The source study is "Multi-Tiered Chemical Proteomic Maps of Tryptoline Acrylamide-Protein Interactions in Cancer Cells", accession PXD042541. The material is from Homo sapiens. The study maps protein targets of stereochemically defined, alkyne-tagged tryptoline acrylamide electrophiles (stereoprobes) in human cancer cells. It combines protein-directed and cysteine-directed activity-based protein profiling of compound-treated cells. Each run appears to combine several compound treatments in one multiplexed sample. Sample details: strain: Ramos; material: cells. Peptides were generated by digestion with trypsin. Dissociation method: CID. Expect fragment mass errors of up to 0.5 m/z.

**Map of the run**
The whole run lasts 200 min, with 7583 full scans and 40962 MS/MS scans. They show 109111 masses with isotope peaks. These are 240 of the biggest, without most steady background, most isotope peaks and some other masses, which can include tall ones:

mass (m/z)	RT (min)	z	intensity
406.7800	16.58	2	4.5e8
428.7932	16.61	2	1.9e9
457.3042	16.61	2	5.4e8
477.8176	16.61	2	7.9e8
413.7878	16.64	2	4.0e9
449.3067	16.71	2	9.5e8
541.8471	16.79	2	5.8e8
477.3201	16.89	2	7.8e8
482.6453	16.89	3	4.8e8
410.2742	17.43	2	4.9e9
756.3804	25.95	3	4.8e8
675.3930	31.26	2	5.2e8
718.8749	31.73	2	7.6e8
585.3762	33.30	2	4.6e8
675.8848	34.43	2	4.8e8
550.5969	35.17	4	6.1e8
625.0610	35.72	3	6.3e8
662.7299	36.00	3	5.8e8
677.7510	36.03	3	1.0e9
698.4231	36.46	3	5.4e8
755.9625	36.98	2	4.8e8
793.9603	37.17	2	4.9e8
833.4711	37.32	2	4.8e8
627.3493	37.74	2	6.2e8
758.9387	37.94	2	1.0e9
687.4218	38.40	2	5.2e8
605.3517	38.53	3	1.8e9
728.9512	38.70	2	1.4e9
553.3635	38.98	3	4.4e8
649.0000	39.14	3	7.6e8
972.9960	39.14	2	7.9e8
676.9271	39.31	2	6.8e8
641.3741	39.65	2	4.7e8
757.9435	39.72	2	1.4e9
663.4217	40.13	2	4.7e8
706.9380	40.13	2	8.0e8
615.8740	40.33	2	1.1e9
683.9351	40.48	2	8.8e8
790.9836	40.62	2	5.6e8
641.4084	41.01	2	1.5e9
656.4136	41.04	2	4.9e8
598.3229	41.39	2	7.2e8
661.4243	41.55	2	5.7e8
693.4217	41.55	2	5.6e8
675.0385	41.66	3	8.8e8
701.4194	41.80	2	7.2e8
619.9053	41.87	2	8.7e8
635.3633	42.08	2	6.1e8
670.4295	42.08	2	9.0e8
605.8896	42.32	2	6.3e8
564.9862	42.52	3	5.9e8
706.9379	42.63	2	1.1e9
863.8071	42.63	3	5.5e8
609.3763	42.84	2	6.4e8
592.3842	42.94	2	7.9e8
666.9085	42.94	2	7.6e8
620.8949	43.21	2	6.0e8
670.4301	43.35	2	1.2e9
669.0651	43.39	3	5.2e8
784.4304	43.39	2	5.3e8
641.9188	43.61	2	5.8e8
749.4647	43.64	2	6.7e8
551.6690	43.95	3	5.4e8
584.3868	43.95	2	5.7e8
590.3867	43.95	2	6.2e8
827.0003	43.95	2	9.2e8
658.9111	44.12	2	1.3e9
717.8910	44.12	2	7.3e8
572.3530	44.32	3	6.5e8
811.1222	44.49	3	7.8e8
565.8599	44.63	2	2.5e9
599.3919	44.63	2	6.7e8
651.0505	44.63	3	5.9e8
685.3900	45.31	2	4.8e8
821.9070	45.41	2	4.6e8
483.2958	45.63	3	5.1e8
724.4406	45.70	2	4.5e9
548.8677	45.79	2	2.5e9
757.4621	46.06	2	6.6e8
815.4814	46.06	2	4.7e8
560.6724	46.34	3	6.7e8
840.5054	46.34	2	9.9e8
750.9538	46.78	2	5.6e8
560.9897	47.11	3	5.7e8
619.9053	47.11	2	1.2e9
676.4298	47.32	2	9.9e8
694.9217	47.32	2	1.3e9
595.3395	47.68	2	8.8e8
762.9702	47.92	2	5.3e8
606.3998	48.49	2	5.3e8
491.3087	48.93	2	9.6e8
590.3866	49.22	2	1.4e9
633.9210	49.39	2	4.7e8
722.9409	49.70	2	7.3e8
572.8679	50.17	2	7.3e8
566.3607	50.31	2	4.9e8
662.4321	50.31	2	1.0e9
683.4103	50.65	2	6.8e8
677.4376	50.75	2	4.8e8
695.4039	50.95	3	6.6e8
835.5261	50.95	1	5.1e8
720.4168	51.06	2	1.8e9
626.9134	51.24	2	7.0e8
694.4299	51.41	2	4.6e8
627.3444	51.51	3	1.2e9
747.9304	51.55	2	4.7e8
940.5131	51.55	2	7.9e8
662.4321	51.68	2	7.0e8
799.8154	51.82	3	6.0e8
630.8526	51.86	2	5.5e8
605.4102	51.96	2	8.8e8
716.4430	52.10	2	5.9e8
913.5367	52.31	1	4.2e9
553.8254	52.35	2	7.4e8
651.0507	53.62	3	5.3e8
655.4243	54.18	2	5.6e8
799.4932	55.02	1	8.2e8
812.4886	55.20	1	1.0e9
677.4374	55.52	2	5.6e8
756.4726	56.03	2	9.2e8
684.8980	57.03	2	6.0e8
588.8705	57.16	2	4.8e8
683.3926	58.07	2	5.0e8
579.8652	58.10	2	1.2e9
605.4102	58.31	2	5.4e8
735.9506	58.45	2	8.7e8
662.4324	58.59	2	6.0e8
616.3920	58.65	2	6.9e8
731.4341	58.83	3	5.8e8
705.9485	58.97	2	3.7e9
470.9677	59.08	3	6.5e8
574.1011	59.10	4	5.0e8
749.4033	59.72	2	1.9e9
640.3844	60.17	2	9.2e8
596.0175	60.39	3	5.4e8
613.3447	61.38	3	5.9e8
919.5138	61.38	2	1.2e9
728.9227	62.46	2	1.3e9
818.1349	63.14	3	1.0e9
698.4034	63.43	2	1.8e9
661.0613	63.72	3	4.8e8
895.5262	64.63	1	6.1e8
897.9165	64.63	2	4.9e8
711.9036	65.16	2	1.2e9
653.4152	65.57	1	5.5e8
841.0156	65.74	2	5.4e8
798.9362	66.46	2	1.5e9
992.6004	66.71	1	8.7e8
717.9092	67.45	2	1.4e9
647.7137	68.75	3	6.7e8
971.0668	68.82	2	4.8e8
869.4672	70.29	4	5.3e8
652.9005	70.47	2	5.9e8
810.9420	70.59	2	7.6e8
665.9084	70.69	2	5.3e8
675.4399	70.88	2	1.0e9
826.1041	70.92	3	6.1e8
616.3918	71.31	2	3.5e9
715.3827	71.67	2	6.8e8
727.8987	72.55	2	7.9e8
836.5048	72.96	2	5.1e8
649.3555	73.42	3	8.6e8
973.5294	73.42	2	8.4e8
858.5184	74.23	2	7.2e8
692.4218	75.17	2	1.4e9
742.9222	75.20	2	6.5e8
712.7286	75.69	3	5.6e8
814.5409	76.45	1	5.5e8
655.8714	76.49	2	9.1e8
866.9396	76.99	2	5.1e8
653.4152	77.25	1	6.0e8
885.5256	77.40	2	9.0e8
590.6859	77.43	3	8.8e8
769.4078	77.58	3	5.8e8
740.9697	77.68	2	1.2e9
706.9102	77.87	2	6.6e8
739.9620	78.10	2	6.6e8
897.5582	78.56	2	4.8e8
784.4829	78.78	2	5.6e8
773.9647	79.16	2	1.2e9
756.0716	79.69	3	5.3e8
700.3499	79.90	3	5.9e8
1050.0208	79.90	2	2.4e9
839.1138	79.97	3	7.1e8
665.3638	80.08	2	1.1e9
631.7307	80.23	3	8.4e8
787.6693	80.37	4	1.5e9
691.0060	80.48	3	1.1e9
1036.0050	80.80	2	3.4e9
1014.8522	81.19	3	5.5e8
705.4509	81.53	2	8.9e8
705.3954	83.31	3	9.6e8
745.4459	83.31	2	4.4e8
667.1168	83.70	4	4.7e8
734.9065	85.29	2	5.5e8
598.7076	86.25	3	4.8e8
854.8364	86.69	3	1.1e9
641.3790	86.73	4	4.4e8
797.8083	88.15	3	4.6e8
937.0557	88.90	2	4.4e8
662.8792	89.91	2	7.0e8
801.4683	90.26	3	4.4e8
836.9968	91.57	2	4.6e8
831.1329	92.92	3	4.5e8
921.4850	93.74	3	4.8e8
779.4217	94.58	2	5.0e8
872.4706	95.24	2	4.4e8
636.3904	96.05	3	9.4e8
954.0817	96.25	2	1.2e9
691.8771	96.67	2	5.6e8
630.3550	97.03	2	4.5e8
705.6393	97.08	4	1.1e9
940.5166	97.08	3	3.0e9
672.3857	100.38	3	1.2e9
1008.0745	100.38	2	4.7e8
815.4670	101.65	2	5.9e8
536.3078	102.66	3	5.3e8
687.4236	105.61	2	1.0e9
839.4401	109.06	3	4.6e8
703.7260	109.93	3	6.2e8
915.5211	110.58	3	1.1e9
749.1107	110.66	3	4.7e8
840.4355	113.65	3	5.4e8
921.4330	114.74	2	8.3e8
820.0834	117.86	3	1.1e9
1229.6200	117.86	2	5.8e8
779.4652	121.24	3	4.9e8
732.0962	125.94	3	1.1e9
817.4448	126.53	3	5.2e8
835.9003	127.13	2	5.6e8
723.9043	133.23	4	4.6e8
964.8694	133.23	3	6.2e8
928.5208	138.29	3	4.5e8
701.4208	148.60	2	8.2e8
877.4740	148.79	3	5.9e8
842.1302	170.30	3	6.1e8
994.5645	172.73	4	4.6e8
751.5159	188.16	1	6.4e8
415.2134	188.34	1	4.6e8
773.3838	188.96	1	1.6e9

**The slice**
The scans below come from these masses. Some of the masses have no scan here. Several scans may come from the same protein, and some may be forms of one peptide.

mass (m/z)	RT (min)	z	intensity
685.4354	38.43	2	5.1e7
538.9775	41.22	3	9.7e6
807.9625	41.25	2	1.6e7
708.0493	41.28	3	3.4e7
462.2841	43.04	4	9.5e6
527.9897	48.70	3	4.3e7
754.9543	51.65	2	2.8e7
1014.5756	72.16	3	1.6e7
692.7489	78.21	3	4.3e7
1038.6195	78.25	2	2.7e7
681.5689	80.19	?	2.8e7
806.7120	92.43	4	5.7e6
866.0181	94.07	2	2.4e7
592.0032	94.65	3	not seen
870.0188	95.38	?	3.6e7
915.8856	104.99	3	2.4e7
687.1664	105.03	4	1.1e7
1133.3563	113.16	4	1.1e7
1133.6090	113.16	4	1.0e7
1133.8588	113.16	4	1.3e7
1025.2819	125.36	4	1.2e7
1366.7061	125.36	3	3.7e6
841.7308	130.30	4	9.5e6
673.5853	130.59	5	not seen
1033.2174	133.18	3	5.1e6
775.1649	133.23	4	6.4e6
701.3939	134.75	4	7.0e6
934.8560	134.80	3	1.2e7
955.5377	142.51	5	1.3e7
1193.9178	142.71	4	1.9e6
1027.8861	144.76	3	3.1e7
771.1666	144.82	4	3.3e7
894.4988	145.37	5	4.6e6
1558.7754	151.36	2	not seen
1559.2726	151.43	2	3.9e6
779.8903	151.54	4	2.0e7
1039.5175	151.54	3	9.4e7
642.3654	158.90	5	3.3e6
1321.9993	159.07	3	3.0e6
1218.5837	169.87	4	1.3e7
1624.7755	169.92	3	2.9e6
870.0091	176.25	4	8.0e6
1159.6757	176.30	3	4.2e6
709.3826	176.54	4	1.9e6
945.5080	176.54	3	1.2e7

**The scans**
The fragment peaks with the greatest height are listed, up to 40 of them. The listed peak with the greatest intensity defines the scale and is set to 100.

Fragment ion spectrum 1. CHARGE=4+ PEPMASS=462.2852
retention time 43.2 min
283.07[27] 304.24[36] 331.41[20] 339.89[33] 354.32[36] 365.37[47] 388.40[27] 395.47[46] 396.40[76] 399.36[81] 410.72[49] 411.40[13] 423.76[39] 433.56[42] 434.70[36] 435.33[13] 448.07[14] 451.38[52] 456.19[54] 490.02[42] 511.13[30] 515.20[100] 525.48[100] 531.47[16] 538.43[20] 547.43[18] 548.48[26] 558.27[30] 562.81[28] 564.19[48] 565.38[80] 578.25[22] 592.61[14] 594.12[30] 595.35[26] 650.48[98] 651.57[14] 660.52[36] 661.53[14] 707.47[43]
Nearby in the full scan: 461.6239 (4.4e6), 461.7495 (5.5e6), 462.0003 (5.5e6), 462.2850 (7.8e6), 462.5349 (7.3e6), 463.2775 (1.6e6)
Marked peaks: 304.24 = y2; 490.02 = y5^2; 525.48 = y6^2; 594.12 = y7^2; 531.47 = b2; 660.52 = b3; 399.36 = b4^2; 707.47 = b7^2; 558.27 = b9^3; 661.53 = b3 isotope
Best hit: (tmtpro)-LLEHALK(tmtpro)EER
Match probability: 95%

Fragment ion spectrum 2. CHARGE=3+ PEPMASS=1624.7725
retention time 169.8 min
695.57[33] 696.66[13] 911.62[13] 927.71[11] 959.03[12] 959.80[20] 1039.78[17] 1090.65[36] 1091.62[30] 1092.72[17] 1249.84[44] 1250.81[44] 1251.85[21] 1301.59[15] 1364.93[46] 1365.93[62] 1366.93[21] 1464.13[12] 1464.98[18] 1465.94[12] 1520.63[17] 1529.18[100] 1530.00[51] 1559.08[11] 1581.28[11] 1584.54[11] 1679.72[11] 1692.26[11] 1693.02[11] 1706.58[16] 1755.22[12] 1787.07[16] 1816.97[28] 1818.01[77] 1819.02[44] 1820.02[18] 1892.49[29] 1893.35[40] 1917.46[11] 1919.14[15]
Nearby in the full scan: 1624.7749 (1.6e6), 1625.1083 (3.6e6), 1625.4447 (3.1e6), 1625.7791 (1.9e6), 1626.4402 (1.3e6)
Marked peaks: 695.57 = y3; 911.62 = y5; 1039.78 = y6; 1249.84 = y8; 1364.93 = y9; 1529.18 = y23^2; 927.71 = b5; 1090.65 = b6; 1301.59 = b8; 1816.97 = b12; 1755.22 = b26^2; 1917.46 = b29^2; 696.66 = y3 isotope; 1091.62 = b6 isotope
Best hit: (tmtpro)-MAYQEYPNSQNWPEDTN(deam)FC(cam)FQPEQVVDPIQTDPFK(tmtpro)
Match probability: 30%
Not ruled out: (tmtpro)-MAYQEYPNSQNWPEDTNFC(cam)FQ(deam)PEQVVDPIQTDPFK(tmtpro), 20%; (tmtpro)-MAYQEYPNSQN(deam)WPEDTNFC(cam)FQPEQVVDPIQTDPFK(tmtpro), 10%; (tmtpro)-MAYQEYPNSQNWPEDTNFC(cam)FQPEQ(deam)VVDPIQTDPFK(tmtpro), 10%; something unlisted, 30%

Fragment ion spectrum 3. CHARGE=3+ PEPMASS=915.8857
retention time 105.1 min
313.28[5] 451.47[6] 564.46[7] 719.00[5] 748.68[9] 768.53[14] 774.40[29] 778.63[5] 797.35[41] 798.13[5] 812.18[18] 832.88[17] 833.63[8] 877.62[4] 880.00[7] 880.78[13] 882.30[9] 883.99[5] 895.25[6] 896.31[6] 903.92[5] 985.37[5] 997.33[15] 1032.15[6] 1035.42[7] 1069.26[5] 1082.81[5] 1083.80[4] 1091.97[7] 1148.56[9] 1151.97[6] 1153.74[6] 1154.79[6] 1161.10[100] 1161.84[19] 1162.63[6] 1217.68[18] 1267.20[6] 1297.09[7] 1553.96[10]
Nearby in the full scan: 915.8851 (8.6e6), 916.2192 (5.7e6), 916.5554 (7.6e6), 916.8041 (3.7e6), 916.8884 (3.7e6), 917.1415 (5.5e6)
Marked peaks: 451.47 = y1; 564.46 = y2; 778.63 = y4; 748.68 = y8^2; 797.35 = y9^2; 832.88 = y10^2; 882.30 = y11^2; 997.33 = y13^2; 1161.10 = y16^2; 774.40 = y16^3; 1217.68 = y17^2; 812.18 = y17^3; 1267.20 = y18^2; 313.28 = b3; 1153.74 = b11; 1035.42 = b17^2; 1091.97 = b18^2; 1148.56 = b19^2; 1151.97 = y16-H2O^2
Best hit: NVVLPTETEVAPAK(tmtpro)DVTLLK(tmtpro)
Match probability: 99%

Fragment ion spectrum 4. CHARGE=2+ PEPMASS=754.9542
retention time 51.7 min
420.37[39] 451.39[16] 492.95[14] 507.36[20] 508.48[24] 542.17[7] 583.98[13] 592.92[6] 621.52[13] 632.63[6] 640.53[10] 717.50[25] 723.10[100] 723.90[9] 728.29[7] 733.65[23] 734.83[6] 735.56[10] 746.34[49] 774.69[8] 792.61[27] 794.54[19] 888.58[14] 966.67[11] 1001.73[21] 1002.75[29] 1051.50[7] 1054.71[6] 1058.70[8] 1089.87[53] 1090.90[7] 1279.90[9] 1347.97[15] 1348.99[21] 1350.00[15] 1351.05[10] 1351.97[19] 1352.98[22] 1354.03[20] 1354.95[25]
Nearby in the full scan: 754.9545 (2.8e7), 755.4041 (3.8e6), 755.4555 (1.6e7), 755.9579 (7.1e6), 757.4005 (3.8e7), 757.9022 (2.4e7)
Marked peaks: 451.39 = y1; 508.48 = y2; 621.52 = y3; 735.56 = y4; 792.61 = y5; 1002.75 = y7; 1089.87 = y8; 420.37 = b1; 507.36 = b2; 717.50 = b4; 888.58 = b6; 1001.73 = b7; 1058.70 = b8; 746.34 = prec-H2O^2; 1090.90 = y8 isotope
Best hit: (tmtpro)-DSPIGNLGK(tmtpro)
Match probability: 99%

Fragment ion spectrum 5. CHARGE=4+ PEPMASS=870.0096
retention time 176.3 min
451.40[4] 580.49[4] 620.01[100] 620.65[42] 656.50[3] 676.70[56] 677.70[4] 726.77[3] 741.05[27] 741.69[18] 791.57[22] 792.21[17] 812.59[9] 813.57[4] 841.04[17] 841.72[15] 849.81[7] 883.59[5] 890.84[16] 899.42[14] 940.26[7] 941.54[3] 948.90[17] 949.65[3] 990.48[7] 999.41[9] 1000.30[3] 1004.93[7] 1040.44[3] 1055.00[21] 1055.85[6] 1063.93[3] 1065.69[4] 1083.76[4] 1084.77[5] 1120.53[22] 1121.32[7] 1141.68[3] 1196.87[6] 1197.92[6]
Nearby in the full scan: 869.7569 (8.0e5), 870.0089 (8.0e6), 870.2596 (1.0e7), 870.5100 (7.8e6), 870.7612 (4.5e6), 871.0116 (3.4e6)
Marked peaks: 451.40 = y1; 580.49 = y2; 620.01 = y5^2; 676.70 = y6^2; 741.05 = y7^2; 1004.93 = y12^2; 1040.44 = y13^2; 656.50 = b7; 812.59 = b9; 883.59 = b10; 1083.76 = b12; 1196.87 = b13; 849.81 = b18^2; 899.42 = b19^2; 948.90 = b20^2; 999.41 = b21^2; 1063.93 = b22^2; 1065.69 = b12-H2O; 1055.00 = b22-H2O^2; 813.57 = b9 isotope
Best hit: TALLDAAGVASLLTTAEVVVTEIPK(tmtpro)EEK(tmtpro)
Match probability: 99%

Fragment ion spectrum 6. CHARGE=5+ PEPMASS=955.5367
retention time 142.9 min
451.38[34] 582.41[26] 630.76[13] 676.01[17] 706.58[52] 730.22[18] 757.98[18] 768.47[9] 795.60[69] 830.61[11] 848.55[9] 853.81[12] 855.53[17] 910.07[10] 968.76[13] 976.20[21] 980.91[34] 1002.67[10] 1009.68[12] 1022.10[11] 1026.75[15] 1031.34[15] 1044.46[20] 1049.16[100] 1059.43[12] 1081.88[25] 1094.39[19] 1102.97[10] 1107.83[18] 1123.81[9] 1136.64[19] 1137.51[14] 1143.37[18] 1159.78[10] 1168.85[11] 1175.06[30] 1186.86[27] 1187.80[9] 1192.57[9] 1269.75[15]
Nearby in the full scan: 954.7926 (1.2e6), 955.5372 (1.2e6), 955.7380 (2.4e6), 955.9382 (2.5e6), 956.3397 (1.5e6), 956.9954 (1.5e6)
Marked peaks: 451.38 = y1; 582.41 = y2; 768.47 = y4; 855.53 = y5; 1107.83 = y15^2; 1143.37 = y16^2; 1186.86 = y17^2; 676.01 = b7^2; 853.81 = b10^2; 910.07 = b11^2; 1009.68 = b13^2; 1059.43 = b14^2
Best hit: (tmtpro)-QSK(tmtpro)PVTTPEEIAQVATISAN(deam)GDK(tmtpro)EIGNIISDAMK(tmtpro)
Match probability: 60%
Not ruled out: (tmtpro)-QSK(tmtpro)PVTTPEEIAQVATISANGDK(tmtpro)EIGN(deam)IISDAMK(tmtpro), 30%

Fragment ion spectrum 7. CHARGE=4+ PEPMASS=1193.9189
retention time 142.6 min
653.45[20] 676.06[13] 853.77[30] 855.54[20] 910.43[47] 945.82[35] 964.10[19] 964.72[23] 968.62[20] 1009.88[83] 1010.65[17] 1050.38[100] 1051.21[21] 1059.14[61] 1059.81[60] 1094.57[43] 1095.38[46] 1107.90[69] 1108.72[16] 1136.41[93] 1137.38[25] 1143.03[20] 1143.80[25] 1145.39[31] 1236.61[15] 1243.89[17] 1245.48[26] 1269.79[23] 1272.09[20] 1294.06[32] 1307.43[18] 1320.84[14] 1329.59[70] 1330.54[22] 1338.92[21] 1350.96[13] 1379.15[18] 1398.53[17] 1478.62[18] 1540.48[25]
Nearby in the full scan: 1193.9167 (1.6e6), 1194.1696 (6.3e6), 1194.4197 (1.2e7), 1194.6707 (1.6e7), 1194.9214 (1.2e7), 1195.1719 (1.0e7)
Marked peaks: 653.45 = y3; 855.54 = y5; 968.62 = y6; 964.10 = y12^2; 1350.96 = b7; 676.06 = b7^2; 853.77 = b10^2; 910.43 = b11^2; 945.82 = b12^2; 1009.88 = b13^2; 1059.14 = b14^2; 1094.57 = b15^2; 1145.39 = b16^2; 1245.48 = b18^2
Best hit: (tmtpro)-QSK(tmtpro)PVTTPEEIAQVATISANGDK(tmtpro)EIGNIISDAMK(tmtpro)
Match probability: 90%

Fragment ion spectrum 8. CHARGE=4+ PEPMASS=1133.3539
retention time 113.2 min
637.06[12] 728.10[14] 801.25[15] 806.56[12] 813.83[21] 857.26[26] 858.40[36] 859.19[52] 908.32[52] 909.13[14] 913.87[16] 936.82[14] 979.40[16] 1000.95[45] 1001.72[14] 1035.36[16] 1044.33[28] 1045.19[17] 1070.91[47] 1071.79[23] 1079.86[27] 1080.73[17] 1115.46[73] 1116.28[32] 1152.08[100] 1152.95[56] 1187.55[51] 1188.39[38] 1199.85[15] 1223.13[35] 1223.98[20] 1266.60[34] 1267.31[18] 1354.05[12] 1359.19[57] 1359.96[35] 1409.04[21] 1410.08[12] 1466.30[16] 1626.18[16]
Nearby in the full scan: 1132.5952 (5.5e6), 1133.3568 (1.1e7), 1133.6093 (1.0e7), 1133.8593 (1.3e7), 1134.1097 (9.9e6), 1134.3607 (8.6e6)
Marked peaks: 1199.85 = y6; 1626.18 = y10; 813.83 = y10^2; 857.26 = y11^2; 913.87 = y12^2; 979.40 = y13^2; 1187.55 = y17^2; 1223.13 = y18^2; 1266.60 = y19^2; 1359.19 = y21^2; 806.56 = b5; 637.06 = b9^2; 801.25 = b12^2; 858.40 = b13^2; 908.32 = b14^2; 936.82 = b15^2; 1000.95 = b16^2; 1044.33 = b17^2; 1079.86 = b18^2; 1115.46 = b19^2
Best hit: (tmtpro)-GISEDSHLESLQDVGQSAAPTFMISPETVTGTGK(tmtpro)K(tmtpro)
Match probability: 90%

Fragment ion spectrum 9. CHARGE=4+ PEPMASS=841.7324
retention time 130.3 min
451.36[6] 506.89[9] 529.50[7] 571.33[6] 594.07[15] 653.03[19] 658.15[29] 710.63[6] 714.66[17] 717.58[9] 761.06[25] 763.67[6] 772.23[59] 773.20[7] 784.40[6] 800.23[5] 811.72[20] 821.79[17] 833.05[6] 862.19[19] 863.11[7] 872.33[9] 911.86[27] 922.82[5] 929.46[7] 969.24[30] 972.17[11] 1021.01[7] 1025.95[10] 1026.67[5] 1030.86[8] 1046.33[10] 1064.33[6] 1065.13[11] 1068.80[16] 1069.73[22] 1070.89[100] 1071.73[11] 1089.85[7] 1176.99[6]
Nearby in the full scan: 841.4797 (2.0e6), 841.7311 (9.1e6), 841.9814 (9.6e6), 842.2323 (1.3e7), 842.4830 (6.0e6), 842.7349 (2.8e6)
Marked peaks: 451.36 = y1; 506.89 = y3^2; 571.33 = y4^2; 653.03 = y5^2; 717.58 = y6^2; 761.06 = y7^2; 811.72 = y8^2; 862.19 = y9^2; 911.86 = y10^2; 969.24 = y11^2; 1025.95 = y12^2; 1089.85 = y13^2; 529.50 = b6^2; 594.07 = b7^2; 658.15 = b8^2; 714.66 = b9^2; 772.23 = b10^2; 821.79 = b11^2; 872.33 = b12^2; 922.82 = b13^2; 1030.86 = b15^2; 972.17 = b19^3
Best hit: (tmtpro)-RIQEIIEQLDVTTSEYEK(tmtpro)EK(tmtpro)
Match probability: 99%

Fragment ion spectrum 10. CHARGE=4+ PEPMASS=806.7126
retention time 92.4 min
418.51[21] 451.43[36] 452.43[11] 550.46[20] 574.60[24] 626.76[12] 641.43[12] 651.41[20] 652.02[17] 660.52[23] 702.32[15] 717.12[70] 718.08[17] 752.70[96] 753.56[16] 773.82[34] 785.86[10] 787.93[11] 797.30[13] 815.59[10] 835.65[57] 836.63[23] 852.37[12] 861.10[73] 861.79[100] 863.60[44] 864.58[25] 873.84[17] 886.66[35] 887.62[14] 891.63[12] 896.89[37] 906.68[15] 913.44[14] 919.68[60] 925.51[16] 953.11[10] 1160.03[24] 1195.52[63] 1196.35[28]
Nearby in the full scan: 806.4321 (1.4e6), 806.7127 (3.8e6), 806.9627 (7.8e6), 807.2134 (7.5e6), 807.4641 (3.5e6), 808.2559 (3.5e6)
Marked peaks: 451.43 = y1; 550.46 = y2; 651.41 = y3; 835.65 = y5; 418.51 = y5^2; 906.68 = y6; 861.10 = y11^2; 574.60 = y11^3; 896.89 = y12^2; 953.11 = y13^2; 787.93 = y17^3; 863.60 = b5; 660.52 = b9^2; 717.12 = b10^2; 752.70 = b11^2; 1160.03 = b16^2; 1195.52 = b17^2; 452.43 = y1 isotope; 864.58 = b5 isotope
Best hit: (tmtpro)-DMAQLPETEIAPAK(tmtpro)DVAPSTVK(tmtpro)
Match probability: 90%

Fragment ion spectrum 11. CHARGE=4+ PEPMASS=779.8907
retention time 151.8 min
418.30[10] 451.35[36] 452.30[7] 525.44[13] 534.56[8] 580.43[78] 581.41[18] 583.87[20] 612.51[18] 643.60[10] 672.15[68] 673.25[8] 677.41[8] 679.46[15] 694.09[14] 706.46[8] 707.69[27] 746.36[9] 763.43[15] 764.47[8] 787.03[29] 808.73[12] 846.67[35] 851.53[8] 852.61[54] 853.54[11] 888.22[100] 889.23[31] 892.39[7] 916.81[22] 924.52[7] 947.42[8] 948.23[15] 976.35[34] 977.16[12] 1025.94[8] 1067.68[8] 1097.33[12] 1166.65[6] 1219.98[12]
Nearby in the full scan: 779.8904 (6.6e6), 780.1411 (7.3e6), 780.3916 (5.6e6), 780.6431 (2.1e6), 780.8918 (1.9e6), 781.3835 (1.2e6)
Marked peaks: 451.35 = y1; 580.43 = y2; 679.46 = y3; 924.52 = y5; 643.60 = y8^2; 672.15 = y9^2; 707.69 = y10^2; 808.73 = y12^2; 947.42 = y14^2; 976.35 = y15^2; 1025.94 = y16^2; 418.30 = b1; 677.41 = b3; 851.53 = b5; 1067.68 = b7; 534.56 = b7^2; 1166.65 = b8; 583.87 = b8^2; 612.51 = b9^2; 694.09 = b10^2; 787.03 = b12^2; 852.61 = b13^2; 888.22 = b14^2; 916.81 = b15^2; 1097.33 = b18^2; 1219.98 = b20^2; 746.36 = b4-H2O; 452.30 = y1 isotope; 581.41 = y2 isotope
Best hit: (tmtpro)-IMQSSSEVGYDAMAGDFVNMVEK(tmtpro)
Match probability: 99%

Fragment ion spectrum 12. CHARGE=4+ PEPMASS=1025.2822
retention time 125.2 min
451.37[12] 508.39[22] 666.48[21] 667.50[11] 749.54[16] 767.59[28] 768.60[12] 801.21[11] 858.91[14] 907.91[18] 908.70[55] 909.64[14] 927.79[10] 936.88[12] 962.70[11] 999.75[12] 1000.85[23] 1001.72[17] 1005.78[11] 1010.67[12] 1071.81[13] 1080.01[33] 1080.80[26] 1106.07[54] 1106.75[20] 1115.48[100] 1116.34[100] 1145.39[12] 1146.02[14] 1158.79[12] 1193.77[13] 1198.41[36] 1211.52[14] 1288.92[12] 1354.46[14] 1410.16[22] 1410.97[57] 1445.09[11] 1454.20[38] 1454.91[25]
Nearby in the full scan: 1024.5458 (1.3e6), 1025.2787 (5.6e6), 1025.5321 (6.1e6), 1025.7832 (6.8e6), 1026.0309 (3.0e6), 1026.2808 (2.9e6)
Compared with scan 8, the neutral mass is about 432.29 Da lighter. The peaks in common include scan 8's b12^2, b14^2, b15^2, b16^2, b18^2 and b19^2. Moved by the same mass: scan 8's y6 to 767.59 (y5 here), y10 to 1193.77 (y9 here).
Marked peaks: 451.37 = y1; 508.39 = y2; 666.48 = y4; 767.59 = y5; 1193.77 = y9; 801.21 = b12^2; 907.91 = b14^2; 936.88 = b15^2; 1000.85 = b16^2; 1080.01 = b18^2; 1115.48 = b19^2; 1410.16 = b24^2; 749.54 = y5-H2O; 1454.91 = b11-H2O; 1106.07 = b19-H2O^2; 667.50 = y4 isotope; 768.60 = y5 isotope
Best hit: (tmtpro)-GISEDSHLESLQDVGQSAAPTFMISPETVTGTGK(tmtpro)
Match probability: 90%

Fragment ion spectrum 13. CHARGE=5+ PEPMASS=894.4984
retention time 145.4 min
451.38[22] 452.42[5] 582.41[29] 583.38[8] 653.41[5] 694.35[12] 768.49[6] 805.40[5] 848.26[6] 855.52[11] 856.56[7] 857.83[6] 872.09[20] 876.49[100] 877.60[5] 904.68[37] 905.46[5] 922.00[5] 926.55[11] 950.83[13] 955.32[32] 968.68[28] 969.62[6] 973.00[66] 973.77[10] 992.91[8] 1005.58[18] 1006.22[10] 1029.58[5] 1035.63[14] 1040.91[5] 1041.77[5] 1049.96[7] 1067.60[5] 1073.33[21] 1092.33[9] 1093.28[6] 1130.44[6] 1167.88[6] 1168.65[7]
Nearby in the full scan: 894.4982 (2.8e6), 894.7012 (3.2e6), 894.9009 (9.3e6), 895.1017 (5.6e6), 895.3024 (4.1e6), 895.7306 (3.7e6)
Against scan 7, this peptide measures about 304.19 Da lighter. Recurring here: that scan's y3, y5 and y6.
Marked peaks: 451.38 = y1; 582.41 = y2; 653.41 = y3; 768.49 = y4; 855.52 = y5; 968.68 = y6; 1035.63 = b24^3; 1073.33 = b25^3; 1092.33 = b26^3; 452.42 = y1 isotope; 583.38 = y2 isotope; 856.56 = y5 isotope; 969.62 = y6 isotope
Best hit: QSK(tmtpro)PVTTPEEIAQVATISANGDK(tmtpro)EIGNIISDAMK(tmtpro)
Match probability: 90%

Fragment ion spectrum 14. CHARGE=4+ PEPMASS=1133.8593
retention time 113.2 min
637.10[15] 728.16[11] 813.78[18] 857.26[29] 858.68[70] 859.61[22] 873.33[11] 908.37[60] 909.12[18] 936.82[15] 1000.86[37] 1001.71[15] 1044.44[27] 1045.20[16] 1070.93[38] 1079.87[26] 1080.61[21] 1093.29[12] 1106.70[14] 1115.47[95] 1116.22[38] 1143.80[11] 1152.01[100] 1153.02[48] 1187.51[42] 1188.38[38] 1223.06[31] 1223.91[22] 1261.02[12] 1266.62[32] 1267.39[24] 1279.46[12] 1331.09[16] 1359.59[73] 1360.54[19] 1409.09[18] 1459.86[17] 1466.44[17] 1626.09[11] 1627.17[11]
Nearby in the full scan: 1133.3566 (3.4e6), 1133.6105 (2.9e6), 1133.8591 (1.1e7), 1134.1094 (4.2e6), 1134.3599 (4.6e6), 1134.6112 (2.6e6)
Marked peaks: 1626.09 = y10; 813.78 = y10^2; 857.26 = y11^2; 1152.01 = y16^2; 1187.51 = y17^2; 1223.06 = y18^2; 1266.62 = y19^2; 1143.80 = b8; 637.10 = b9^2; 1359.59 = b10; 858.68 = b13^2; 908.37 = b14^2; 936.82 = b15^2; 1000.86 = b16^2; 1044.44 = b17^2; 1079.87 = b18^2; 1115.47 = b19^2; 1080.61 = y5-H2O; 1360.54 = b10 isotope; 1627.17 = y10 isotope
Best hit: (tmtpro)-GISEDSHLESLQDVGQSAAPTFMISPETVTGTGK(tmtpro)K(tmtpro) isolated at M+2
Match probability: 55%
Not ruled out: (tmtpro)-GISEDSHLESLQ(deam)DVGQSAAPTFMISPETVTGTGK(tmtpro)K(tmtpro) isolated at M+1, 20%; (tmtpro)-GISEDSHLESLQDVGQ(deam)SAAPTFMISPETVTGTGK(tmtpro)K(tmtpro) isolated at M+1, 15%

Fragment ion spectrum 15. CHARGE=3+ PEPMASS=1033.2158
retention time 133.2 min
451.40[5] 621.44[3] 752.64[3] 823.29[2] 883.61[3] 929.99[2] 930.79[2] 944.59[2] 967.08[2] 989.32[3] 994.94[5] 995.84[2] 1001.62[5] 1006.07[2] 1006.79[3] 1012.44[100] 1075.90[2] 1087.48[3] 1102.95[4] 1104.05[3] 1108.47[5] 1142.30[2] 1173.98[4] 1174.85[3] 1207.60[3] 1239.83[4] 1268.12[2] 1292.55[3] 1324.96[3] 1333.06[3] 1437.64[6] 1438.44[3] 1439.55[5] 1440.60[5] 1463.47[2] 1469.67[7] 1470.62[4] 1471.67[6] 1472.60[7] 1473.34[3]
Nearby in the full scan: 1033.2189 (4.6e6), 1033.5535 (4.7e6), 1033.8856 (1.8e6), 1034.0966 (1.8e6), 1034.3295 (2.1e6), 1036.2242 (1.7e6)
Marked peaks: 451.40 = y1; 621.44 = y3; 752.64 = y4; 883.61 = y5; 1102.95 = y17^2; 823.29 = b4
Best hit: (tmtpro)-EIEM(ox)ASEERPPAQALEIMMGLK(tmtpro)
Match probability: 99%

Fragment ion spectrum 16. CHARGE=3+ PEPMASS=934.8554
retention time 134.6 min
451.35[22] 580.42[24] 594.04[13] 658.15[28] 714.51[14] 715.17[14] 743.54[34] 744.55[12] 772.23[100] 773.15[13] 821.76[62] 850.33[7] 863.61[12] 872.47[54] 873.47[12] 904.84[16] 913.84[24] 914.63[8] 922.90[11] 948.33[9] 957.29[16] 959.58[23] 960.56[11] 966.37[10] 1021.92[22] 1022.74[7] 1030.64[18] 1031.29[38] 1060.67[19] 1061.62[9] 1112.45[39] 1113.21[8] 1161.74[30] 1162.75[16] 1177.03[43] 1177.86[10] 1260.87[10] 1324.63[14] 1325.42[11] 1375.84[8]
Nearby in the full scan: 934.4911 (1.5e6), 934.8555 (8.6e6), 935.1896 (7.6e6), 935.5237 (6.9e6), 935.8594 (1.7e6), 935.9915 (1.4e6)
Compared with scan 9, the neutral mass is about 561.36 Da lighter. Shared peaks include scan 9's b7^2, b8^2, b9^2, b10^2, b11^2, b13^2, b15^2 and y1.
Marked peaks: 451.35 = y1; 580.42 = y2; 743.54 = y3; 872.47 = y4; 959.58 = y5; 1060.67 = y6; 1161.74 = y7; 1260.87 = y8; 1375.84 = y9; 594.04 = b7^2; 658.15 = b8^2; 714.51 = b9^2; 772.23 = b10^2; 821.76 = b11^2; 922.90 = b13^2; 966.37 = b14^2; 1030.64 = b15^2; 1112.45 = b16^2; 1177.03 = b17^2; 957.29 = b14-H2O^2; 744.55 = y3 isotope; 960.56 = y5 isotope; 1061.62 = y6 isotope; 1162.75 = y7 isotope
Best hit: (tmtpro)-RIQEIIEQLDVTTSEYEK(tmtpro)
Match probability: 99%

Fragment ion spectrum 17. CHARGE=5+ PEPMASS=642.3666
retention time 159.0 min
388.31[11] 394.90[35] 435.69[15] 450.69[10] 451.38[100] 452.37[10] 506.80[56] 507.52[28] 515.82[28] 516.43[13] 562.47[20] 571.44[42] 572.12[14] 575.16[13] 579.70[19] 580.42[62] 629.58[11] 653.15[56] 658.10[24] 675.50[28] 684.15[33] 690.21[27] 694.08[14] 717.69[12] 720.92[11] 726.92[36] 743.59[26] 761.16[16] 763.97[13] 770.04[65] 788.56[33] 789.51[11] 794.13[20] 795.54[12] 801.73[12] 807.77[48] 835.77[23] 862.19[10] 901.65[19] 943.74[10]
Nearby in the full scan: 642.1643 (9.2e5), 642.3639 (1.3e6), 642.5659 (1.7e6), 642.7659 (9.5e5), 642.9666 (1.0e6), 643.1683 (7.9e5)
Relative to scan 9, the neutral mass is about 156.10 Da lighter. Shared peaks include scan 9's y1, y4^2, y5^2, y6^2, y7^2 and y9^2. Shifted by that mass, divided by the ion's charge: scan 9's b10^2 to 694.08 (b9^2 here), b11^2 to 743.59 (b10^2 here), b12^2 to 794.13 (b11^2 here).
Marked peaks: 451.38 = y1; 580.42 = y2; 571.44 = y4^2; 653.15 = y5^2; 717.69 = y6^2; 761.16 = y7^2; 862.19 = y9^2; 684.15 = y12^3; 726.92 = y13^3; 770.04 = y14^3; 807.77 = y15^3; 675.50 = b3; 788.56 = b4; 901.65 = b5; 694.08 = b9^2; 743.59 = b10^2; 794.13 = b11^2; 835.77 = b12-H2O^2; 943.74 = b14-H2O^2; 452.37 = y1 isotope; 789.51 = b4 isotope
Best hit: (tmtpro)-IQEIIEQLDVTTSEYEK(tmtpro)EK(tmtpro)
Match probability: 99%

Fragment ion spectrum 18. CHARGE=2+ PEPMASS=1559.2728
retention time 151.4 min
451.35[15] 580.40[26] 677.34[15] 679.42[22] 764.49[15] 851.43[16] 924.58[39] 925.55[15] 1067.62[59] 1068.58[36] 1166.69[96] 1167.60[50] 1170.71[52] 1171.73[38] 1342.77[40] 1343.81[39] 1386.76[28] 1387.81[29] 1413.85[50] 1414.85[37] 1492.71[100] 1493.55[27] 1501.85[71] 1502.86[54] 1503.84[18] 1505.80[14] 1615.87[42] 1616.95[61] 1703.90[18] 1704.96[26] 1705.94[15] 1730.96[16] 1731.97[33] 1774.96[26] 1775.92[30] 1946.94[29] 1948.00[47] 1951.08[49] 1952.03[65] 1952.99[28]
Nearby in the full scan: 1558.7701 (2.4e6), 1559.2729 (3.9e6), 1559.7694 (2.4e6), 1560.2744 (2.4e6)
Marked peaks: 451.35 = y1; 580.40 = y2; 679.42 = y3; 924.58 = y5; 1170.71 = y7; 1342.77 = y9; 1413.85 = y10; 1615.87 = y12; 1730.96 = y13; 1951.08 = y15; 677.34 = b3; 764.49 = b4; 851.43 = b5; 1067.62 = b7; 1166.69 = b8; 1386.76 = b10; 1501.85 = b11; 1703.90 = b13; 1774.96 = b14; 1946.94 = b16; 925.55 = y5 isotope; 1068.58 = b7 isotope; 1167.60 = b8 isotope; 1171.73 = y7 isotope; 1343.81 = y9 isotope; 1387.81 = b10 isotope; 1414.85 = y10 isotope; 1502.86 = b11 isotope; 1775.92 = b14 isotope; 1952.03 = y15 isotope
Best hit: (tmtpro)-IMQSSSEVGYDAMAGDFVNMVEK(tmtpro) isolated at M+1
Match probability: 98%

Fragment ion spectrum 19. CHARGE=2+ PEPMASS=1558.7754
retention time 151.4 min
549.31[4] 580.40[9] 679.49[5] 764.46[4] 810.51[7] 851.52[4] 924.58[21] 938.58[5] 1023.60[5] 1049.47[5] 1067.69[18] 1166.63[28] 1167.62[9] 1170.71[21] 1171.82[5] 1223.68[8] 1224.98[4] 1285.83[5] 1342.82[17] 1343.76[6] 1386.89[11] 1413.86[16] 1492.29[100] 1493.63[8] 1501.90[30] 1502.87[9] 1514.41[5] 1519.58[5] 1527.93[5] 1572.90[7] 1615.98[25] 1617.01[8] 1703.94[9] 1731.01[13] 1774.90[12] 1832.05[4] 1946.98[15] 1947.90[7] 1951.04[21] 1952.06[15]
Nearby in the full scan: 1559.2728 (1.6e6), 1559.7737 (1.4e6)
The same neutral mass as scan 11, at another charge and at about the same time. The peaks in common include that scan's b5, b7, b8, y2, y3 and y5.
Marked peaks: 580.40 = y2; 679.49 = y3; 810.51 = y4; 924.58 = y5; 1023.60 = y6; 1170.71 = y7; 1285.83 = y8; 1342.82 = y9; 1413.86 = y10; 1615.98 = y12; 1731.01 = y13; 1951.04 = y15; 549.31 = b2; 764.46 = b4; 851.52 = b5; 938.58 = b6; 1067.69 = b7; 1166.63 = b8; 1223.68 = b9; 1386.89 = b10; 1501.90 = b11; 1572.90 = b12; 1703.94 = b13; 1774.90 = b14; 1832.05 = b15; 1946.98 = b16; 1527.93 = y11-NH3; 1167.62 = b8 isotope; 1171.82 = y7 isotope; 1343.76 = y9 isotope; 1502.87 = b11 isotope; 1617.01 = y12 isotope; 1947.90 = b16 isotope; 1952.06 = y15 isotope
Best hit: (tmtpro)-IMQSSSEVGYDAMAGDFVNMVEK(tmtpro)
Match probability: 99%

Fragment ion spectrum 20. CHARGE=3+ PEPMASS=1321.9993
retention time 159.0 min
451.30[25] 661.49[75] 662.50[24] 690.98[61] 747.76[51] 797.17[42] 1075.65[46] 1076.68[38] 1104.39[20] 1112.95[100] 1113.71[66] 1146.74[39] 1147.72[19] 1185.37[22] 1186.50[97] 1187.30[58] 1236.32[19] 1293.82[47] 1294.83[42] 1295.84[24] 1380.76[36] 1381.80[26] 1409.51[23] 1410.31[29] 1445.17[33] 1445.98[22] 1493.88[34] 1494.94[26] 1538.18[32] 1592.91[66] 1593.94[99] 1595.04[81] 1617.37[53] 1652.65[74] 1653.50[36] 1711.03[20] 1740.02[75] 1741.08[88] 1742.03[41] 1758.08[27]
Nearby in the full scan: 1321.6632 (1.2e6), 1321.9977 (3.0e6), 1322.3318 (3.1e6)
Marked peaks: 451.30 = y1; 661.49 = y3; 1075.65 = y7; 1146.74 = y8; 1293.82 = y9; 1112.95 = y19^2; 1186.50 = y20^2; 1380.76 = b9; 690.98 = b9^2; 1592.91 = b11; 797.17 = b11^2; 1740.02 = b12; 1185.37 = b19^2; 1409.51 = b23^2; 1445.17 = b24^2; 747.76 = b10^2 or y11^2; 1493.88 = y11 or b10; 662.50 = y3 isotope; 1076.68 = y7 isotope; 1147.72 = y8 isotope; 1294.83 = y9 isotope; 1381.80 = b9 isotope; 1741.08 = b12 isotope
Best hit: (tmtpro)-MYHDDDLADLVFPSSATADTSIFAGQNDPLK(tmtpro) isolated at M+1
Match probability: 65%
Not ruled out: (tmtpro)-MYHDDDLADLVFPSSATADTSIFAGQN(deam)DPLK(tmtpro), 20%; something unlisted, 15%

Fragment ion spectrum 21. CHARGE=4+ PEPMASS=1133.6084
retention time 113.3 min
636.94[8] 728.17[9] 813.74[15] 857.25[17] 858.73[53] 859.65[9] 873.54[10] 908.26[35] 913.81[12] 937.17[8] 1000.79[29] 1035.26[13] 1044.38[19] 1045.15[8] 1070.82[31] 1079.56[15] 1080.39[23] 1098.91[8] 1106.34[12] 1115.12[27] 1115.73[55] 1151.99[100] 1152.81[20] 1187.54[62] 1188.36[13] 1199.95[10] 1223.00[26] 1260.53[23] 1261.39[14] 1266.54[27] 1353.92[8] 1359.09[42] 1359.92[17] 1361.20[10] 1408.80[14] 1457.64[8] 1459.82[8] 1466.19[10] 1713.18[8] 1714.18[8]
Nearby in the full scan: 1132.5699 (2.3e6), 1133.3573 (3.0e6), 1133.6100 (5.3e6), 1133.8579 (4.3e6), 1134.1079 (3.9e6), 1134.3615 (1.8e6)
Marked peaks: 1098.91 = y5; 1199.95 = y6; 813.74 = y10^2; 1713.18 = y11; 857.25 = y11^2; 913.81 = y12^2; 1151.99 = y16^2; 1187.54 = y17^2; 1223.00 = y18^2; 1266.54 = y19^2; 1359.09 = y21^2; 1466.19 = y23^2; 636.94 = b9^2; 858.73 = b13^2; 908.26 = b14^2; 1000.79 = b16^2; 1044.38 = b17^2; 1079.56 = b18^2; 1115.12 = b19^2; 1035.26 = b17-H2O^2; 1070.82 = b18-H2O^2; 1106.34 = b19-H2O^2; 1714.18 = y11 isotope
Best hit: (tmtpro)-GISEDSHLESLQDVGQSAAPTFMISPETVTGTGK(tmtpro)K(tmtpro) isolated at M+1
Match probability: 80%
Not ruled out: something unlisted, 20%

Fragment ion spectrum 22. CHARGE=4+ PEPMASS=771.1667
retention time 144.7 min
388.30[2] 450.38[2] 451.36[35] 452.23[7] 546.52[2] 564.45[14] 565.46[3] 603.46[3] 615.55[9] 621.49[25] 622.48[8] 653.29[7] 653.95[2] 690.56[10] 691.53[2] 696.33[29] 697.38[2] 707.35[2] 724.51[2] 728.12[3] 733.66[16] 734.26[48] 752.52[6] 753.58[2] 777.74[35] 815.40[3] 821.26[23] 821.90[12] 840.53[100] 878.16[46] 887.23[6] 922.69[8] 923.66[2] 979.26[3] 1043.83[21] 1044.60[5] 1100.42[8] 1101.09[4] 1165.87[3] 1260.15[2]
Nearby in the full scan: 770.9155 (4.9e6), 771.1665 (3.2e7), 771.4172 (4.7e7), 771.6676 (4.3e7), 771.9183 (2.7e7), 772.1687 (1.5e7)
Relative to scan 15, the neutral mass is about 15.99 Da lighter. The peaks in common include scan 15's y1, y3 and y4.
Marked peaks: 451.36 = y1; 564.45 = y2; 621.49 = y3; 752.52 = y4; 690.56 = b9^2; 887.23 = b13^2; 922.69 = b14^2; 979.26 = b15^2; 1043.83 = b16^2; 1165.87 = b18^2; 603.46 = y3-H2O; 452.23 = y1 isotope; 565.46 = y2 isotope; 622.48 = y3 isotope; 753.58 = y4 isotope
Best hit: (tmtpro)-EIEMASEERPPAQALEIMMGLK(tmtpro)
Match probability: 99%

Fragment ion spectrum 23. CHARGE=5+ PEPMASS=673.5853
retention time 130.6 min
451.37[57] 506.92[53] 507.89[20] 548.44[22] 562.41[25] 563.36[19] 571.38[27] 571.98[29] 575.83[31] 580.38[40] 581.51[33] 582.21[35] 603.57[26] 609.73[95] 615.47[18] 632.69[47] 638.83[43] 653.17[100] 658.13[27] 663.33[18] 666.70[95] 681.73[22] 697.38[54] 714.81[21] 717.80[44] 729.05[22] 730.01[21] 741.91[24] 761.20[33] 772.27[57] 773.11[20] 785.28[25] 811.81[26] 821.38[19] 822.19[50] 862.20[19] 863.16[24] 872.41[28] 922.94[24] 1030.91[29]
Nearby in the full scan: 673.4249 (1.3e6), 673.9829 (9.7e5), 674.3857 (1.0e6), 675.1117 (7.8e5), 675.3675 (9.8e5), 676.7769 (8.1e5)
The same neutral mass as scan 9, at another charge and at about the same time. The peaks in common include scan 9's b12^2, b15^2, y1, y3^2, y4^2, y5^2, y7^2 and y9^2.
Marked peaks: 451.37 = y1; 580.38 = y2; 506.92 = y3^2; 571.38 = y4^2; 653.17 = y5^2; 761.20 = y7^2; 862.20 = y9^2; 658.13 = b8^2; 772.27 = b10^2; 821.38 = b11^2; 872.41 = b12^2; 1030.91 = b15^2; 863.16 = b12-H2O^2; 922.94 = b13^2 or b18-H2O^3
Best hit: (tmtpro)-RIQEIIEQLDVTTSEYEK(tmtpro)EK(tmtpro)
Match probability: 99%

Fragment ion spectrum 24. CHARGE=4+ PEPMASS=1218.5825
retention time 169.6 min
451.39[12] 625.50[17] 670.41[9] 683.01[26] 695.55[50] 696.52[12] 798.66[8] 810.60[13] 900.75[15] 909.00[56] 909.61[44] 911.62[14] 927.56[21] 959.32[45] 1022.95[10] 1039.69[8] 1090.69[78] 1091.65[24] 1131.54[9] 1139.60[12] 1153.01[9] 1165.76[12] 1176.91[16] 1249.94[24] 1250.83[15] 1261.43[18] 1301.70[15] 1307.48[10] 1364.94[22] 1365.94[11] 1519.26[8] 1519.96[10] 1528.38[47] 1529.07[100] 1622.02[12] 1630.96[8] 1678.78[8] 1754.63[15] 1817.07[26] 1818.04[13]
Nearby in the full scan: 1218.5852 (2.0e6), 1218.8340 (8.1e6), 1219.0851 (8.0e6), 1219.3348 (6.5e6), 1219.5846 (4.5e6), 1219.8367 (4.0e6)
Marked peaks: 451.39 = y1; 695.55 = y3; 810.60 = y4; 911.62 = y5; 1039.69 = y6; 1249.94 = y8; 625.50 = y8^2; 1364.94 = y9; 683.01 = y9^2; 959.32 = y14^2; 1176.91 = y17^2; 1307.48 = y19^2; 1528.38 = y23^2; 1678.78 = y25^2; 670.41 = b3; 798.66 = b4; 927.56 = b5; 1090.69 = b6; 1301.70 = b8; 1630.96 = b11; 1817.07 = b12; 909.00 = b12^2; 1754.63 = b26^2; 909.61 = b5-H2O; 696.52 = y3 isotope; 1091.65 = b6 isotope; 1250.83 = y8 isotope; 1365.94 = y9 isotope; 1818.04 = b12 isotope
Best hit: (tmtpro)-MAYQEYPNSQNWPEDTNFC(cam)FQPEQVVDPIQTDPFK(tmtpro)
Match probability: 99%

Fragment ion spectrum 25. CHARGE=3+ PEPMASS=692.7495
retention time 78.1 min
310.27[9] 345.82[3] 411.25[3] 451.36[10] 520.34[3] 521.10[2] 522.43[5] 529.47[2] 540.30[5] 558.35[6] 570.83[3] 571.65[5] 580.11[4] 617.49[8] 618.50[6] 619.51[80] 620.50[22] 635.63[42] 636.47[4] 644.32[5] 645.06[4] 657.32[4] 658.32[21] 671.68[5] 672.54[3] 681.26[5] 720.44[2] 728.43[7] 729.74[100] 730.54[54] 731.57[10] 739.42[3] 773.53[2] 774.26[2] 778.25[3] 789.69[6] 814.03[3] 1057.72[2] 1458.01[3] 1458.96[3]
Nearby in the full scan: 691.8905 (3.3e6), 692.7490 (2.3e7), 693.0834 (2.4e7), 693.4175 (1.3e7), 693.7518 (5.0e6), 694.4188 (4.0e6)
Marked peaks: 451.36 = y1; 522.43 = y2; 619.51 = y3; 310.27 = y3^2; 345.82 = y4^2; 789.69 = y5; 617.49 = b3; 1057.72 = b7; 529.47 = b7^2; 580.11 = b8^2; 1458.01 = b11; 729.74 = b11^2; 778.25 = b12^2; 570.83 = b8-H2O^2; 635.63 = b9-H2O^2; 620.50 = y3 isotope; 1458.96 = b11 isotope
Best hit: (tmtpro)-NVVLPTETEVAPAK(tmtpro)
Match probability: 99%

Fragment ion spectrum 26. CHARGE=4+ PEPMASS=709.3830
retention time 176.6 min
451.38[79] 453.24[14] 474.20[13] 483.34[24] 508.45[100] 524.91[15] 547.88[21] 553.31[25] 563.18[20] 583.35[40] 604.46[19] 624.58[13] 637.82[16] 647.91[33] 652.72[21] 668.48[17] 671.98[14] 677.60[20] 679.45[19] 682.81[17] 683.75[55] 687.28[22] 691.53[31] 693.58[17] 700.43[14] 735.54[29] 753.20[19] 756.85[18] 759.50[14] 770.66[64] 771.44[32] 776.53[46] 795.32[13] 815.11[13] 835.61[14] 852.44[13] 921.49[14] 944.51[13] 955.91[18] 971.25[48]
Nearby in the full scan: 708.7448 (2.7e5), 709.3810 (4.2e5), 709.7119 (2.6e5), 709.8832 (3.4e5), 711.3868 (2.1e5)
Marked peaks: 451.38 = y1; 508.45 = y2; 604.46 = y9^2; 735.54 = y11^2; 770.66 = y12^2; 835.61 = y13^2; 852.44 = b5; 683.75 = b10^2; 756.85 = b11^2; 921.49 = b14^2; 971.25 = b15^2
Best hit: (tmtpro)-DFIATLEAEAFDDVVGETVGK(tmtpro)
Match probability: 90%

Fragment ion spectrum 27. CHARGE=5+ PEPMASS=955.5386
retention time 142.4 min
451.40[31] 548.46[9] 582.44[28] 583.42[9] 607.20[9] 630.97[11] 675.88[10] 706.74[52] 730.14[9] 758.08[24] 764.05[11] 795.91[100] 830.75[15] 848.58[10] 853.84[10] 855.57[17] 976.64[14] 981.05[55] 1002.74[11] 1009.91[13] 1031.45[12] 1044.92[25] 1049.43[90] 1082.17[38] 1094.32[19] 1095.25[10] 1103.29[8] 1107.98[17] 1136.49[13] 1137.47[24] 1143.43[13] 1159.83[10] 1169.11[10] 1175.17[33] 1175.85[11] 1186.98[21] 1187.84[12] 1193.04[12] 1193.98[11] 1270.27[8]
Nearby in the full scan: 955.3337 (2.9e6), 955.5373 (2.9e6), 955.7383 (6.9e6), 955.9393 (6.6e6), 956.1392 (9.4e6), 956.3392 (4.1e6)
Relative to scan 7, the neutral mass is about 1.01 Da heavier. Recurring here: scan 7's b10^2, b13^2 and y5.
Marked peaks: 451.40 = y1; 582.44 = y2; 855.57 = y5; 1143.43 = y16^2; 1186.98 = y17^2; 1175.85 = y28^3; 853.84 = b10^2; 1009.91 = b13^2; 583.42 = y2 isotope
Best hit: (tmtpro)-QSK(tmtpro)PVTTPEEIAQVATISAN(deam)GDK(tmtpro)EIGNIISDAMK(tmtpro)
Match probability: 55%
Not ruled out: (tmtpro)-QSK(tmtpro)PVTTPEEIAQVATISANGDK(tmtpro)EIGN(deam)IISDAMK(tmtpro), 15%; (tmtpro)-QSK(tmtpro)PVTTPEEIAQ(deam)VATISANGDK(tmtpro)EIGNIISDAMK(tmtpro), 10%; something unlisted, 20%

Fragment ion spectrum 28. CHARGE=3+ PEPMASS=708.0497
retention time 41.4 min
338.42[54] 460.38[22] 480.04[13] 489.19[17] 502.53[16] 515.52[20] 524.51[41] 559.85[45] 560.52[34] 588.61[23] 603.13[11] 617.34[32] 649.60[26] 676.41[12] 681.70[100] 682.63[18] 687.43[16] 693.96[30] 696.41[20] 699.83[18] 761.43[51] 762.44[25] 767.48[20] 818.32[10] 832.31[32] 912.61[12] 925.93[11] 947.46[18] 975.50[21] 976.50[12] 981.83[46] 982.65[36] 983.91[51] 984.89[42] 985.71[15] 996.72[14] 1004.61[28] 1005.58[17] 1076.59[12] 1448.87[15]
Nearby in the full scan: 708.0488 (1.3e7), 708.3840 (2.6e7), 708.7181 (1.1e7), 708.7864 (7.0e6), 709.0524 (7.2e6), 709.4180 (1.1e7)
Marked peaks: 460.38 = y4; 761.43 = y7; 947.46 = y9; 1004.61 = y10; 560.52 = b2; 338.42 = b3^2; 489.19 = b6^2; 524.51 = b7^2; 559.85 = b8^2; 588.61 = b9^2; 617.34 = b10^2; 681.70 = b11^2; 832.31 = b14^2; 687.43 = y6-NH3; 1005.58 = y10 isotope
Best hit: (tmtpro)-RVDSITAAGGEGPFPTSR
Match probability: 99%

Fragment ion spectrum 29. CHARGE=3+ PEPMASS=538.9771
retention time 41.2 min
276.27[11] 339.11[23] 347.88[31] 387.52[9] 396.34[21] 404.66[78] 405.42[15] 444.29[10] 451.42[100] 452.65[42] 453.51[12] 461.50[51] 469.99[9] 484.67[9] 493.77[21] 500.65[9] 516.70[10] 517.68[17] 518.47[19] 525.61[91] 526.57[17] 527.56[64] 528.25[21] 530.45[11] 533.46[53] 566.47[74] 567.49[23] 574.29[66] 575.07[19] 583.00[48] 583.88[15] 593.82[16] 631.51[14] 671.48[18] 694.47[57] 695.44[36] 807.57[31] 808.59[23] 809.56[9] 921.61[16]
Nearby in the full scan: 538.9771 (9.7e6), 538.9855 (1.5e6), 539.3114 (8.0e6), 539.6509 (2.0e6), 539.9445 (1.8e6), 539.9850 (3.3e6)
Marked peaks: 451.42 = y1; 566.47 = y2; 807.57 = b4; 583.00 = b7^2; 347.88 = y3^2 or b3^2; 404.66 = b4^2 or y4^2; 461.50 = y5^2 or b5^2; 525.61 = y6^2 or b6^2; 694.47 = y3 or b3; 921.61 = y5 or b5; 567.49 = y2 isotope
Best hit: (tmtpro)-NFQLNQDK(tmtpro)
Match probability: 98%

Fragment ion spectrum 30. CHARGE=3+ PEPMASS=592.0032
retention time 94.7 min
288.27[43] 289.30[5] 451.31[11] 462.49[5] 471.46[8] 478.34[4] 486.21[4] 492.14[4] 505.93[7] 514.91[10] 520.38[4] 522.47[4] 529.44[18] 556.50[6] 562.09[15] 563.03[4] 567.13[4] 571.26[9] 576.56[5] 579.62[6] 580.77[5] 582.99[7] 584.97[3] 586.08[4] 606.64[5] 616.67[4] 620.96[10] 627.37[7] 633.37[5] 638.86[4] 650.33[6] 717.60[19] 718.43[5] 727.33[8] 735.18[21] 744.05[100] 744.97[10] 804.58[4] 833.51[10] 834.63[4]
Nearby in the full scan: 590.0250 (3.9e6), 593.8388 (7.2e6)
Marked peaks: 288.27 = y2; 633.37 = y5; 833.51 = y7; 529.44 = y9^2; 717.60 = b4; 804.58 = b5; 471.46 = b6^2; 514.91 = b7^2; 571.26 = b8^2; 620.96 = b9^2; 744.05 = b11^2; 735.18 = b11-H2O^2; 718.43 = b4 isotope; 834.63 = y7 isotope
Best hit: (tmtpro)-LLADSHSLVMDLR
Match probability: 99%

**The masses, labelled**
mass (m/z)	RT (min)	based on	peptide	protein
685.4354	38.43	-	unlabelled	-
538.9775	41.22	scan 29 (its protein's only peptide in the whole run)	(tmtpro)-NFQLNQDK(tmtpro)	POMP (rests on one peptide)
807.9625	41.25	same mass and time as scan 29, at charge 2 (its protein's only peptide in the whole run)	(tmtpro)-NFQLNQDK(tmtpro)	POMP (rests on one peptide)
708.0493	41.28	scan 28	(tmtpro)-RVDSITAAGGEGPFPTSR	MTCL1
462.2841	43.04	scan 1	(tmtpro)-LLEHALK(tmtpro)EER	MTCL1
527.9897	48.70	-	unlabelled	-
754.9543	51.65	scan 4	(tmtpro)-DSPIGNLGK(tmtpro)	MTCL1
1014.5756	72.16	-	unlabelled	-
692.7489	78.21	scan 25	(tmtpro)-NVVLPTETEVAPAK(tmtpro)	MAP4
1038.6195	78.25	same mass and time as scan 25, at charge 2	(tmtpro)-NVVLPTETEVAPAK(tmtpro)	MAP4
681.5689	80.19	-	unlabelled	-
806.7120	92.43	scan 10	(tmtpro)-DMAQLPETEIAPAK(tmtpro)DVAPSTVK(tmtpro)	MAP4
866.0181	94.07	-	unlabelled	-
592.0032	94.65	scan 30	(tmtpro)-LLADSHSLVMDLR	MTCL1
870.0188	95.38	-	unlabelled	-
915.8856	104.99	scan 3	NVVLPTETEVAPAK(tmtpro)DVTLLK(tmtpro)	MAP4
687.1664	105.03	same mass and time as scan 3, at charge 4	NVVLPTETEVAPAK(tmtpro)DVTLLK(tmtpro)	MAP4
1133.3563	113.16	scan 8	(tmtpro)-GISEDSHLESLQDVGQSAAPTFMISPETVTGTGK(tmtpro)K(tmtpro)	MAP4
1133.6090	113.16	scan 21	(tmtpro)-GISEDSHLESLQDVGQSAAPTFMISPETVTGTGK(tmtpro)K(tmtpro) isolated at M+1 (uncertain)	MAP4, if the peptide is right
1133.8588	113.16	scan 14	(tmtpro)-GISEDSHLESLQDVGQSAAPTFMISPETVTGTGK(tmtpro)K(tmtpro) isolated at M+2 (uncertain)	MAP4
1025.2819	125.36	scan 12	(tmtpro)-GISEDSHLESLQDVGQSAAPTFMISPETVTGTGK(tmtpro)	MAP4
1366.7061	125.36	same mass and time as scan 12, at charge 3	(tmtpro)-GISEDSHLESLQDVGQSAAPTFMISPETVTGTGK(tmtpro)	MAP4
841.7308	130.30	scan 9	(tmtpro)-RIQEIIEQLDVTTSEYEK(tmtpro)EK(tmtpro)	HSPD1
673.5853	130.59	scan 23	(tmtpro)-RIQEIIEQLDVTTSEYEK(tmtpro)EK(tmtpro)	HSPD1
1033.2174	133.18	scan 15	(tmtpro)-EIEM(ox)ASEERPPAQALEIMMGLK(tmtpro)	MAP4
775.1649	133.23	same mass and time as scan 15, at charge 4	(tmtpro)-EIEM(ox)ASEERPPAQALEIMMGLK(tmtpro)	MAP4
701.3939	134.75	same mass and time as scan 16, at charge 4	(tmtpro)-RIQEIIEQLDVTTSEYEK(tmtpro)	HSPD1
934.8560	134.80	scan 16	(tmtpro)-RIQEIIEQLDVTTSEYEK(tmtpro)	HSPD1
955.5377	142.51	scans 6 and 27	(tmtpro)-QSK(tmtpro)PVTTPEEIAQVATISAN(deam)GDK(tmtpro)EIGNIISDAMK(tmtpro) (site uncertain)	HSPD1
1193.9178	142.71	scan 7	(tmtpro)-QSK(tmtpro)PVTTPEEIAQVATISANGDK(tmtpro)EIGNIISDAMK(tmtpro)	HSPD1
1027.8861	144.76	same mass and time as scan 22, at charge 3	(tmtpro)-EIEMASEERPPAQALEIMMGLK(tmtpro)	MAP4
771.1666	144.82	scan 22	(tmtpro)-EIEMASEERPPAQALEIMMGLK(tmtpro)	MAP4
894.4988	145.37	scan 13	QSK(tmtpro)PVTTPEEIAQVATISANGDK(tmtpro)EIGNIISDAMK(tmtpro)	HSPD1
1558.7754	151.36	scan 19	(tmtpro)-IMQSSSEVGYDAMAGDFVNMVEK(tmtpro)	HSPD1
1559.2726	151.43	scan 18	(tmtpro)-IMQSSSEVGYDAMAGDFVNMVEK(tmtpro) isolated at M+1	HSPD1
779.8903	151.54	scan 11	(tmtpro)-IMQSSSEVGYDAMAGDFVNMVEK(tmtpro)	HSPD1
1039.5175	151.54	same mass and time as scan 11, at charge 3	(tmtpro)-IMQSSSEVGYDAMAGDFVNMVEK(tmtpro)	HSPD1
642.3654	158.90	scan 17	(tmtpro)-IQEIIEQLDVTTSEYEK(tmtpro)EK(tmtpro)	HSPD1
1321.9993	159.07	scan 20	(tmtpro)-MYHDDDLADLVFPSSATADTSIFAGQNDPLK(tmtpro) isolated at M+1 (uncertain)	MAP4
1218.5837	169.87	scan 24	(tmtpro)-MAYQEYPNSQNWPEDTNFC(cam)FQPEQVVDPIQTDPFK(tmtpro)	MAP4
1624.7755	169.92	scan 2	(tmtpro)-MAYQEYPNSQNWPEDTN(deam)FC(cam)FQPEQVVDPIQTDPFK(tmtpro) (only a guess)	MAP4, if the peptide is right
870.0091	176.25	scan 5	TALLDAAGVASLLTTAEVVVTEIPK(tmtpro)EEK(tmtpro)	HSPD1
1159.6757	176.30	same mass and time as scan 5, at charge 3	TALLDAAGVASLLTTAEVVVTEIPK(tmtpro)EEK(tmtpro)	HSPD1
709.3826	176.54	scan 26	(tmtpro)-DFIATLEAEAFDDVVGETVGK(tmtpro)	MAP4
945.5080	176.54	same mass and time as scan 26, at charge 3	(tmtpro)-DFIATLEAEAFDDVVGETVGK(tmtpro)	MAP4

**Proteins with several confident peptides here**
- Scans 1, 4, 28 and 30: 4 peptides of Microtubule cross-linking factor 1 (MTCL1, Q9Y4B5). These scans cover residues 922-930, 1219-1231, 1520-1537 and 1857-1866 of its 1905 residues.
- Scans 3, 8, 10, 12, 14, 15, 20, 22, 24, 25 and 26: 9 peptides of Microtubule-associated protein 4 (MAP4, P27816). These scans cover residues 24-44, 108-173, 225-246, 333-352, 477-498 and 600-634 of its 1152 residues. Scans 2 and 21 may belong here too.
- Scans 5, 6, 7, 9, 11, 13, 16, 17, 18, 19 and 23: 6 peptides of 60 kDa heat shock protein, mitochondrial (HSPD1, P10809). These scans cover residues 158-191, 370-389, 494-516 and 527-554 of its 573 residues. Scan 27 may belong here too.